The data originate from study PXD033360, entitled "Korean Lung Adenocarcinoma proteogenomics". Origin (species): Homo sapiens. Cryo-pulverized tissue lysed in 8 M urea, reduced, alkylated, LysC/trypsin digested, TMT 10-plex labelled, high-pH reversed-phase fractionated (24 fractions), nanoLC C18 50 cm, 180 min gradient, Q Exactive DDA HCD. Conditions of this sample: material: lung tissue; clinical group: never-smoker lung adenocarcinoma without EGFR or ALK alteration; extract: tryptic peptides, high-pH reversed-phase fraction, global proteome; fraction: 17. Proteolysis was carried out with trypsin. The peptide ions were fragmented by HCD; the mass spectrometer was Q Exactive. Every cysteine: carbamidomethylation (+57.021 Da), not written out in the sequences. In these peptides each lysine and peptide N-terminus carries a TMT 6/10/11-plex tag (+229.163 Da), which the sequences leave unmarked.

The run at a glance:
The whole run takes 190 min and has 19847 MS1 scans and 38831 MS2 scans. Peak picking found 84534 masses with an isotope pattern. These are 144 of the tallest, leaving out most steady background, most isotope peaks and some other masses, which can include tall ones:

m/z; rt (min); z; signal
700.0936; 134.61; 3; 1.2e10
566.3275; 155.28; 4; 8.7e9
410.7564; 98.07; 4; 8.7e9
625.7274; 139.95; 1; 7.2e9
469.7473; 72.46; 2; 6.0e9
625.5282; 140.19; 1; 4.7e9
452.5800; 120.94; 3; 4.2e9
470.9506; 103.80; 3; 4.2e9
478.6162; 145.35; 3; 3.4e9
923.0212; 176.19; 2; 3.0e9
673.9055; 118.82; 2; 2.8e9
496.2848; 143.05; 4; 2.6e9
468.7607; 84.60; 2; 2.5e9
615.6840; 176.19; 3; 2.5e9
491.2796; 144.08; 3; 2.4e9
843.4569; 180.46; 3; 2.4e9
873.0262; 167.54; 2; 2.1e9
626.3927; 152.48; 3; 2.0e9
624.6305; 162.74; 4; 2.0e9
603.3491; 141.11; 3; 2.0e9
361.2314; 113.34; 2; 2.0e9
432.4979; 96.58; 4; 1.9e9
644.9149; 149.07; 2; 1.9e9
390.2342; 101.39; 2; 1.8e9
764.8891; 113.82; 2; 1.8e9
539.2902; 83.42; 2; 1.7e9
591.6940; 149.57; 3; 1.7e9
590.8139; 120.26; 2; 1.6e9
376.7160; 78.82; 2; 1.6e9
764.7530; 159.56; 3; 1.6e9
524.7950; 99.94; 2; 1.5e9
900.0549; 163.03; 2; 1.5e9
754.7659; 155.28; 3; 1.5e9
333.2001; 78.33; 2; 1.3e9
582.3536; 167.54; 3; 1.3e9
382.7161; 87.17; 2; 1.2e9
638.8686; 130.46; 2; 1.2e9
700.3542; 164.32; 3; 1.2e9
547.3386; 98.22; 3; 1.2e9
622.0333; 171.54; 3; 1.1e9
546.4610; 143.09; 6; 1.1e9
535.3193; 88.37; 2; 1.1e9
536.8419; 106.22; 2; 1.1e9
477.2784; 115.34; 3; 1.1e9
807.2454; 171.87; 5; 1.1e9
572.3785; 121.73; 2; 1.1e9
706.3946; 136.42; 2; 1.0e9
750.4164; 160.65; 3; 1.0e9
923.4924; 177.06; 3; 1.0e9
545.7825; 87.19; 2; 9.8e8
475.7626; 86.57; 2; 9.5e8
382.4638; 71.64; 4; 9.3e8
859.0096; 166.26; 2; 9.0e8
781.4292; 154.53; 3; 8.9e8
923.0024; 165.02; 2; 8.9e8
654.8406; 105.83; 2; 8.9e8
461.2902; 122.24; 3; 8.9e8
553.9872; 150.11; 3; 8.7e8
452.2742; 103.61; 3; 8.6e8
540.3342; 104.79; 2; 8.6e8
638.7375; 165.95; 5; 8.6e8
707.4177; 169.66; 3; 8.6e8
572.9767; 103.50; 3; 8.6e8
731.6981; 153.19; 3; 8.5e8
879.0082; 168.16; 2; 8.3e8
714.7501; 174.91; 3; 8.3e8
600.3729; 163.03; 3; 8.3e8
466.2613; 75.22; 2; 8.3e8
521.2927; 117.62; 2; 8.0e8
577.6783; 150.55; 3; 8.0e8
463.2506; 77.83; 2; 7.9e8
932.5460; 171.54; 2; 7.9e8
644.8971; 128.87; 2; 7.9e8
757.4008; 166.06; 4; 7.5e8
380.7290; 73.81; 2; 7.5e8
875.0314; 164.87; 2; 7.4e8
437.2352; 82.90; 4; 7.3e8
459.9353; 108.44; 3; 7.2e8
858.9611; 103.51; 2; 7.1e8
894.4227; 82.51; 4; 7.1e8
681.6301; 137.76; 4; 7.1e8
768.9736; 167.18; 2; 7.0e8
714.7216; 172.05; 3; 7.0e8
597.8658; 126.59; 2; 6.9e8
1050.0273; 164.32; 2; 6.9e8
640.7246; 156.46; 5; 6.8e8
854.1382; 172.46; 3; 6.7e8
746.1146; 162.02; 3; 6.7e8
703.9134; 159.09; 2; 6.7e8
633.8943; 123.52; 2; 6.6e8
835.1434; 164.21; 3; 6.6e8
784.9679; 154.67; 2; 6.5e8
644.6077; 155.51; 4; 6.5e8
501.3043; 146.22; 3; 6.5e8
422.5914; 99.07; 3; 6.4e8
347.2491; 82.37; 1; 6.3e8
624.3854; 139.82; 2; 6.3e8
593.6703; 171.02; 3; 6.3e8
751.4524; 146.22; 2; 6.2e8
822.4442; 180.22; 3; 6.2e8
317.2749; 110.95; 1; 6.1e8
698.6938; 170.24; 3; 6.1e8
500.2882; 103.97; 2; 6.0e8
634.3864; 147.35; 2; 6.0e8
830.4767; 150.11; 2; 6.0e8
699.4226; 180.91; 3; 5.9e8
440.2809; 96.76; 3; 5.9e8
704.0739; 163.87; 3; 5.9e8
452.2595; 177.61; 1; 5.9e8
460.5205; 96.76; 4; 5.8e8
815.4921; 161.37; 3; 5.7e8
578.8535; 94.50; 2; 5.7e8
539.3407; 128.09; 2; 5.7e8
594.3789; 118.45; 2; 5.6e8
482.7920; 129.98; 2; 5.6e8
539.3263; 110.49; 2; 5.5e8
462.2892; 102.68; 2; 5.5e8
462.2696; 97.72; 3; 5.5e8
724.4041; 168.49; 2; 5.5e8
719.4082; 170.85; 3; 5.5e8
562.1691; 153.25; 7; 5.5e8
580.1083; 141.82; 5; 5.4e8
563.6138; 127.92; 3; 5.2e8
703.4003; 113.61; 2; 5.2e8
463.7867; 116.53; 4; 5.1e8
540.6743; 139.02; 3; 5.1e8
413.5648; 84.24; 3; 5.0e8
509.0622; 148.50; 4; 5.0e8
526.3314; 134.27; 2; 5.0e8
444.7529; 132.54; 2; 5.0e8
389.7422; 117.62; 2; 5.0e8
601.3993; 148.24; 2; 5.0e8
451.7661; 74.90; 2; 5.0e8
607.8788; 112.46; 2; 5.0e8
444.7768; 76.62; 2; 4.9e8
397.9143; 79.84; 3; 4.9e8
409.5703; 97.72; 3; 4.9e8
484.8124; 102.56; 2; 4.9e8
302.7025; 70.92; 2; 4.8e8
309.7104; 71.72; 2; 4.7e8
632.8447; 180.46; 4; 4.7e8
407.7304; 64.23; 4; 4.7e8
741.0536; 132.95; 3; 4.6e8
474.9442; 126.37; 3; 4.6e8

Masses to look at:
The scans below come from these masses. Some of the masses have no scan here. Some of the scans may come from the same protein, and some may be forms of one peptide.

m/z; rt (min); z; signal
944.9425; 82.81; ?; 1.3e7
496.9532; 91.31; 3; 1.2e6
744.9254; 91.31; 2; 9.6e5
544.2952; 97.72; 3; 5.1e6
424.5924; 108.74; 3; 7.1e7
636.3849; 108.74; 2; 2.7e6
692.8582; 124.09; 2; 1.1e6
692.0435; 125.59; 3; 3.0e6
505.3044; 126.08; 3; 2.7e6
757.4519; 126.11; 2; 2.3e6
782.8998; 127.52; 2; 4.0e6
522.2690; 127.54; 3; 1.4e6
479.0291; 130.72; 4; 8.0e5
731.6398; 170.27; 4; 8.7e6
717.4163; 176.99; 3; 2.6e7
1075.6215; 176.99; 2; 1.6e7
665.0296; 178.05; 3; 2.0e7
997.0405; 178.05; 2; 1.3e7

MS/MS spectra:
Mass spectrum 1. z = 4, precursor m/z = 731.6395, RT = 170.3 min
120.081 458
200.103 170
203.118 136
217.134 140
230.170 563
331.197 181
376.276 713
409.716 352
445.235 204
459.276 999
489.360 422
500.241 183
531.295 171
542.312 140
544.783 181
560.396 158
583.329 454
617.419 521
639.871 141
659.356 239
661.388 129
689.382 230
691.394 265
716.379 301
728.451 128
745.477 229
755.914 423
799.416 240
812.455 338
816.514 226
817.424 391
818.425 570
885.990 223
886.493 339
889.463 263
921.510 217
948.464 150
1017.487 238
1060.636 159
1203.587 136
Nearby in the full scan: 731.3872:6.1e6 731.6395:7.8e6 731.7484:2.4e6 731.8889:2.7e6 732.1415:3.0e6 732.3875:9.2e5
Leading candidate: QM[+15.9949]TFEAQAFLEAVQFFRQEK as its M+1 isotope
Certainty: probable, 90%
Runners-up: -
Interpreted peaks: 376.28 [y1], 542.31 [y6(2+)], 691.39 [y9(2+)], 755.91 [y10(2+)], 812.46 [y11(2+)], 885.99 [y12(2+)], 921.51 [y13(2+)], 689.38 [b4-CH4SO], 818.43 [b5-CH4SO], 889.46 [b6-CH4SO], 120.08 [imm. F], 230.17 [intact tag], 886.49 [y12(2+) isotope]

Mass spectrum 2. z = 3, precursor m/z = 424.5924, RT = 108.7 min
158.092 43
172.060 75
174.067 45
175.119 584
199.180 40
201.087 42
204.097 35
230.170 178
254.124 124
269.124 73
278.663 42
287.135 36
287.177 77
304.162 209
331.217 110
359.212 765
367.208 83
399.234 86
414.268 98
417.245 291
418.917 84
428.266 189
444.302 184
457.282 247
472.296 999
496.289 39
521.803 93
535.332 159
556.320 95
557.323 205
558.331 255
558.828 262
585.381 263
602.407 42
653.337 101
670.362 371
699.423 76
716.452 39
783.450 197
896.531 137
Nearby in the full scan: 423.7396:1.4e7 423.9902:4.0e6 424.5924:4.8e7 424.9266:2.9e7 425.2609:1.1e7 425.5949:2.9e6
Leading candidate: ELINRIER
Certainty: confident, 99%
Runners-up: -
Interpreted peaks: 175.12 [y1], 304.16 [y2], 417.25 [y3], 287.18 [y4(2+)], 457.28 [y7(2+)], 359.21 [b1], 472.30 [b2], 585.38 [b3], 699.42 [b4], 428.27 [b5(2+)], 158.09 [y1-NH3], 287.14 [y2-NH3], 399.23 [y3-H2O], 556.32 [y4-NH3], 278.66 [y4-NH3(2+)], 670.36 [y5-NH3], 783.45 [y6-NH3], 896.53 [y7-NH3], 331.22 [a1], 444.30 [a2], 418.92 [parent-NH3(3+)], 230.17 [intact tag]

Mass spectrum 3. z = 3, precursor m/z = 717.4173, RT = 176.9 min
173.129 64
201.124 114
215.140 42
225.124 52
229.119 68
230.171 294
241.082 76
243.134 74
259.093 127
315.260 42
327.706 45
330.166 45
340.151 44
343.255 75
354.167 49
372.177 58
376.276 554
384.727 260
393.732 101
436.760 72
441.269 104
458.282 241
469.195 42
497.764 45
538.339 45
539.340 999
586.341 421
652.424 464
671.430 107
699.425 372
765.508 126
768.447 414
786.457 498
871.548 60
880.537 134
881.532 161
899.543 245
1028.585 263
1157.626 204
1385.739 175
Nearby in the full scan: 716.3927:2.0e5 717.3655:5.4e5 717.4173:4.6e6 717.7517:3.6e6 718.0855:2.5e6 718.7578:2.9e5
Leading candidate: IDQISIEELDIIYK
Certainty: confident, 99%
Runners-up: -
Interpreted peaks: 376.28 [y1], 539.34 [y2], 652.42 [y3], 765.51 [y4], 880.54 [y5], 343.26 [b1], 458.28 [b2], 586.34 [b3], 699.43 [b4], 786.46 [b5], 899.54 [b6], 1028.59 [b7], 1157.63 [b8], 1385.74 [b10], 768.45 [b5-H2O], 881.53 [b6-H2O], 315.26 [a1], 671.43 [a4], 871.55 [a6], 173.13 [internal IS-CO], 201.12 [internal IS], 215.14 [internal IE-CO], 225.12 [internal IE-H2O], 229.12 [internal LD], 241.08 [internal EE-H2O], 243.13 [internal IE], 259.09 [internal EE], 330.17 [internal SIE], 354.17 [internal IEE-H2O], 372.18 [internal IEE], 230.17 [intact tag]

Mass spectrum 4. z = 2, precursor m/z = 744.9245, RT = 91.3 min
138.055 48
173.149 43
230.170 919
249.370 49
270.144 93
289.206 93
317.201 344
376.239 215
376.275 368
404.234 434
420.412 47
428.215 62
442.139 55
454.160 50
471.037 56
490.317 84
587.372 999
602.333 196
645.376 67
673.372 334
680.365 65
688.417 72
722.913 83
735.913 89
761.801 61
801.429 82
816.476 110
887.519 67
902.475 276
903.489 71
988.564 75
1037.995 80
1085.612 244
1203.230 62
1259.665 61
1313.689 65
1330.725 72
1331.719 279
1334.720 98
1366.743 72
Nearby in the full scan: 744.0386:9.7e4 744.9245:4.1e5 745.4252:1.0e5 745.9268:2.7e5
Leading candidate: SSPTAAGTPNK
Certainty: confident, 99%
Runners-up: -
Interpreted peaks: 376.28 [y1], 490.32 [y2], 587.37 [y3], 688.42 [y4], 816.48 [y6], 887.52 [y7], 988.56 [y8], 1085.61 [y9], 317.20 [b1], 404.23 [b2], 602.33 [b4], 673.37 [b5], 801.43 [b7], 902.48 [b8], 289.21 [a1], 376.24 [a2], 645.38 [a5], 735.91 [parent-H2O(2+)], 270.14 [internal PTA], 230.17 [intact tag]

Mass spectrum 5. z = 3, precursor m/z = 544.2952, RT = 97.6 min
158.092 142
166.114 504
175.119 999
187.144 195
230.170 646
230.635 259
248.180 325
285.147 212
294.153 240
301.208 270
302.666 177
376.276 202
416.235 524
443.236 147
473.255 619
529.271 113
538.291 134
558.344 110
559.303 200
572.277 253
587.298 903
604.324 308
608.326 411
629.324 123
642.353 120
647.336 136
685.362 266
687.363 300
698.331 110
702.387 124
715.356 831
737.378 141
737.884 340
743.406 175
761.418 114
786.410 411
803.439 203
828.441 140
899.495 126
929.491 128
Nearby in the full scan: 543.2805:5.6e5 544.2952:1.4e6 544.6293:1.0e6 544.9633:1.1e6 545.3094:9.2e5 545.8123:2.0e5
Leading candidate: ADGNQLTLEERR
Certainty: confident, 99%
Runners-up: -
Interpreted peaks: 175.12 [y1], 166.11 [y2(2+)], 230.64 [y3(2+)], 702.39 [y5], 803.44 [y6], 608.33 [y10(2+)], 301.21 [b1], 416.24 [b2], 473.26 [b3], 587.30 [b4], 715.36 [b5], 828.44 [b6], 929.49 [b7], 158.09 [y1-NH3], 443.24 [y3-NH3], 572.28 [y4-NH3], 685.36 [y5-NH3], 786.41 [y6-NH3], 899.50 [y7-NH3], 698.33 [b5-NH3], 559.30 [a4], 687.36 [a5], 538.29 [parent-H2O(3+)], 230.17 [intact tag]

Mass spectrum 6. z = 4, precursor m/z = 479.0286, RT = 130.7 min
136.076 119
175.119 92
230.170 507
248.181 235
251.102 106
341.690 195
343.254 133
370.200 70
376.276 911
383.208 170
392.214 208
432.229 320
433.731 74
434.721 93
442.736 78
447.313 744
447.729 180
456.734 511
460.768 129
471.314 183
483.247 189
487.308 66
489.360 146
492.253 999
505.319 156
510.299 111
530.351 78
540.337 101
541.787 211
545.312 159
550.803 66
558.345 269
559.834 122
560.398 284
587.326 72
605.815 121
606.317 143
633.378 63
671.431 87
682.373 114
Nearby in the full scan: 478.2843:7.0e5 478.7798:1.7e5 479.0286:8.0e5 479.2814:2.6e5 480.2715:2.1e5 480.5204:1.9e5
Leading candidate: SDIHTEAVQAALAK as its M+1 isotope
Certainty: confident, 99%
Runners-up: -
Interpreted peaks: 376.28 [y1], 447.31 [y2], 560.40 [y3], 432.23 [b2], 545.31 [b3], 682.37 [b4], 341.69 [b4(2+)], 392.21 [b5(2+)], 456.73 [b6(2+)], 492.25 [b7(2+)], 541.79 [b8(2+)], 605.82 [b9(2+)], 383.21 [b5-H2O(2+)], 447.73 [b6-H2O(2+)], 483.25 [b7-H2O(2+)], 230.17 [intact tag], 606.32 [b9(2+) isotope]

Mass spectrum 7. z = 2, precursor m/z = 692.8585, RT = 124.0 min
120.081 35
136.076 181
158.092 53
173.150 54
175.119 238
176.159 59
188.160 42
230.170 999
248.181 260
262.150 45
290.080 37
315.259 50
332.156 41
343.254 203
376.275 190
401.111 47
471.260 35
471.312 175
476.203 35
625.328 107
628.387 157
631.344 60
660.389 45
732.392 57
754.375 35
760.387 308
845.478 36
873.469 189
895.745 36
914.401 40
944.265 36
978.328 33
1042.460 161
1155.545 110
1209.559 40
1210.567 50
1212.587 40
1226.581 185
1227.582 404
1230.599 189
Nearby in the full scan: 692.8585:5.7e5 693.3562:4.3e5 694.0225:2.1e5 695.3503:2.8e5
Leading candidate: LQCELYSSR
Certainty: confident, 99%
Runners-up: -
Interpreted peaks: 175.12 [y1], 262.15 [y2], 625.33 [y5], 754.38 [y6], 914.40 [y7], 1042.46 [y8], 343.25 [b1], 471.31 [b2], 631.34 [b3], 760.39 [b4], 873.47 [b5], 158.09 [y1-NH3], 332.16 [y3-NH3], 315.26 [a1], 732.39 [a4], 845.48 [a5], 136.08 [imm. Y], 230.17 [intact tag]

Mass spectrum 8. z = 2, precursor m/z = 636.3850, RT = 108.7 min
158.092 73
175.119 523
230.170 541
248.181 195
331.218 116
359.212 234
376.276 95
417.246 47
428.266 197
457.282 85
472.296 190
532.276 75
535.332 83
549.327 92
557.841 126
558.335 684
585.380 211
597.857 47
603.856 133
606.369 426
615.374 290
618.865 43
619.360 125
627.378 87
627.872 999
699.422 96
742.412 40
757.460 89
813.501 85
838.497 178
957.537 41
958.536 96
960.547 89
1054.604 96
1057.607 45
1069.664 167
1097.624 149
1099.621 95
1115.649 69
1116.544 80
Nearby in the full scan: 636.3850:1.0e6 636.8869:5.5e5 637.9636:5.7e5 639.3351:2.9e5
The same neutral mass as scan 2, at another charge and at about the same time. Shared peaks include that scan's b1, b2, b3, b4, b5(2+), y1, y3 and y7(2+).
Leading candidate: ELINRIER
Certainty: likely, 70%
Runners-up: -
Interpreted peaks: 175.12 [y1], 417.25 [y3], 457.28 [y7(2+)], 359.21 [b1], 472.30 [b2], 585.38 [b3], 699.42 [b4], 428.27 [b5(2+)], 549.33 [b7(2+)], 158.09 [y1-NH3], 838.50 [b5-NH3], 331.22 [a1], 627.38 [parent-H2O(2+)], 627.87 [parent-NH3(2+)], 230.17 [intact tag]

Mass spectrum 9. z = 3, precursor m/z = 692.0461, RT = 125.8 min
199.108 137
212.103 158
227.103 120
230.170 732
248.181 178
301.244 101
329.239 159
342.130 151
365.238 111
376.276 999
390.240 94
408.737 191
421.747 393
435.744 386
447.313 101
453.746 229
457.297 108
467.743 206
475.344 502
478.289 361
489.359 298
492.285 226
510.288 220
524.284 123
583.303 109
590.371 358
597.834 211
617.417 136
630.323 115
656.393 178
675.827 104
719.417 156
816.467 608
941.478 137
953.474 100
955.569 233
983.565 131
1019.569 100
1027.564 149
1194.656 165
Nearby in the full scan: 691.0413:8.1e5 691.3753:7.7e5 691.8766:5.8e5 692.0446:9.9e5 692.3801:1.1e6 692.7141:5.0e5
Leading candidate: RLM[+15.9949]QCLPNPEDVK
Certainty: confident, 99%
Runners-up: -
Interpreted peaks: 376.28 [y1], 475.34 [y2], 590.37 [y3], 719.42 [y4], 816.47 [y5], 408.74 [y5(2+)], 1027.56 [y7], 467.74 [b5(2+)], 524.28 [b6(2+)], 983.57 [b6-CH4SO], 1194.66 [b8-CH4SO], 342.13 [internal PED], 230.17 [intact tag]

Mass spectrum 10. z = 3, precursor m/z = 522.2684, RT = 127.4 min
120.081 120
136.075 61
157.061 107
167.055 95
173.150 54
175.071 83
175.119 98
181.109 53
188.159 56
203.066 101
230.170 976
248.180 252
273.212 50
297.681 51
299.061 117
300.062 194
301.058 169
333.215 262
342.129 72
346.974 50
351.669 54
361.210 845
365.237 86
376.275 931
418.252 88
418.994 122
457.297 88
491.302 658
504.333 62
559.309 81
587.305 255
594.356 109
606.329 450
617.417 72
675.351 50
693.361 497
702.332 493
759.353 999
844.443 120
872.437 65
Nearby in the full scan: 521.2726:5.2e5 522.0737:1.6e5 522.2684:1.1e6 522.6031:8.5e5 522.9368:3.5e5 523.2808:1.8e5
Leading candidate: MPEDGLSDDK
Certainty: confident, 99%
Runners-up: -
Interpreted peaks: 376.28 [y1], 491.30 [y2], 606.33 [y3], 693.36 [y4], 361.21 [b1], 587.31 [b3], 702.33 [b4], 759.35 [b5], 872.44 [b6], 675.35 [y4-H2O], 333.22 [a1], 559.31 [a3], 844.44 [a6], 175.07 [internal SD-CO], 203.07 [internal SD], 342.13 [internal PED], 230.17 [intact tag]

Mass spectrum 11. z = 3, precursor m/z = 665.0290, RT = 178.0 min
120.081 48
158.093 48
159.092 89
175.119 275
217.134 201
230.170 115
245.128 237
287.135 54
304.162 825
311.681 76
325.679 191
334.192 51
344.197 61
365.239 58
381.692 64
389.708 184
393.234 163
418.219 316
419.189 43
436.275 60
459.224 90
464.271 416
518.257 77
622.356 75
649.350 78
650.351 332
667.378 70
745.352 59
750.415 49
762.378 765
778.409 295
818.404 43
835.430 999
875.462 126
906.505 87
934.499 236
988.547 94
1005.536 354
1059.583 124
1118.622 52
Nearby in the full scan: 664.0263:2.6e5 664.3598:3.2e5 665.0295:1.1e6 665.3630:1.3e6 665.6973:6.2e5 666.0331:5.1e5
Leading candidate: YAWQGVALLPFVDER
Certainty: confident, 99%
Runners-up: -
Interpreted peaks: 175.12 [y1], 304.16 [y2], 419.19 [y3], 518.26 [y4], 762.38 [y6], 381.69 [y6(2+)], 875.46 [y7], 988.55 [y8], 1059.58 [y9], 393.23 [b1], 464.27 [b2], 650.35 [b3], 778.41 [b4], 835.43 [b5], 934.50 [b6], 1005.54 [b7], 1118.62 [b8], 158.09 [y1-NH3], 287.14 [y2-NH3], 745.35 [y6-NH3], 818.40 [b5-NH3], 365.24 [a1], 436.28 [a2], 622.36 [a3], 750.42 [a4], 906.51 [a6], 217.13 [internal PF-CO], 245.13 [internal PF], 344.20 [internal PFV], 459.22 [internal PFVD], 120.08 [imm. F], 159.09 [imm. W], 230.17 [intact tag]

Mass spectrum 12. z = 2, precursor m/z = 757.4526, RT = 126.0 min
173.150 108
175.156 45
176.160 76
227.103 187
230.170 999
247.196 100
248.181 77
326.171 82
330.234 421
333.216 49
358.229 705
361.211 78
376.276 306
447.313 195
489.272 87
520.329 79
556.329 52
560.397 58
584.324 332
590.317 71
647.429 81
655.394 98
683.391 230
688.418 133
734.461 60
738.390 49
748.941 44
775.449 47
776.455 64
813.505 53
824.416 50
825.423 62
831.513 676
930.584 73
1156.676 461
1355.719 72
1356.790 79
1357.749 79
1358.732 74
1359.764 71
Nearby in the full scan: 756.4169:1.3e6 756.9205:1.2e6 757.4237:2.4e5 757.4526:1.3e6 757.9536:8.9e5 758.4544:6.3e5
Leading candidate: QPEVPSSLAK
Certainty: confident, 99%
Runners-up: -
Interpreted peaks: 376.28 [y1], 447.31 [y2], 560.40 [y3], 647.43 [y4], 734.46 [y5], 831.51 [y6], 930.58 [y7], 1156.68 [y9], 358.23 [b1], 584.32 [b3], 683.39 [b4], 813.51 [y6-H2O], 330.23 [a1], 556.33 [a3], 655.39 [a4], 748.94 [parent-NH3(2+)], 227.10 [internal PE], 326.17 [internal PEV], 230.17 [intact tag]

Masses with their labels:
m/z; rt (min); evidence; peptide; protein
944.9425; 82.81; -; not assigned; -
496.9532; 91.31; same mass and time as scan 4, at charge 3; SSPTAAGTPNK; CALD1
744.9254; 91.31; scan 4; SSPTAAGTPNK; CALD1
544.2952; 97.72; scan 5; ADGNQLTLEERR; CD109
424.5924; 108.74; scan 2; ELINRIER; WARS1
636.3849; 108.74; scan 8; ELINRIER (uncertain); WARS1, if the peptide is right
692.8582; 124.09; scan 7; LQCELYSSR; DIP2B
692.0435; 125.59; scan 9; RLM[+15.9949]QCLPNPEDVK; C4BPA
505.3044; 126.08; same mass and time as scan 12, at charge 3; QPEVPSSLAK; NIBAN1
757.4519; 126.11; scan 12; QPEVPSSLAK; NIBAN1
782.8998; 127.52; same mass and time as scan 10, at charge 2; MPEDGLSDDK; CALD1
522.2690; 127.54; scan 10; MPEDGLSDDK; CALD1
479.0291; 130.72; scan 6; SDIHTEAVQAALAK as its M+1 isotope; DIP2B
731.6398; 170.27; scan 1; QM[+15.9949]TFEAQAFLEAVQFFRQEK as its M+1 isotope; NIBAN1
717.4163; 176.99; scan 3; IDQISIEELDIIYK; DRG1
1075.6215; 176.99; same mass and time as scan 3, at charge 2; IDQISIEELDIIYK; DRG1
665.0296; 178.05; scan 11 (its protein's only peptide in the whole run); YAWQGVALLPFVDER; XRN2 (rests on one peptide)
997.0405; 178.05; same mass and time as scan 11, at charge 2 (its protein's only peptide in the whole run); YAWQGVALLPFVDER; XRN2 (rests on one peptide)

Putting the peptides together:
- Scans 1 and 12: 2 peptides of Protein Niban 1 (NIBAN1, Q9BZQ8). These scans cover residues 205-224 and 627-636 of its 928 residues.
- Scans 4 and 10: 2 peptides of Caldesmon (CALD1, Q05682). These scans cover residues 622-631 and 723-733 of its 793 residues.
- Scans 6 and 7: 2 peptides of Disco-interacting protein 2 homolog B (DIP2B, Q9P265). These scans cover residues 100-113 and 1185-1193 of its 1576 residues.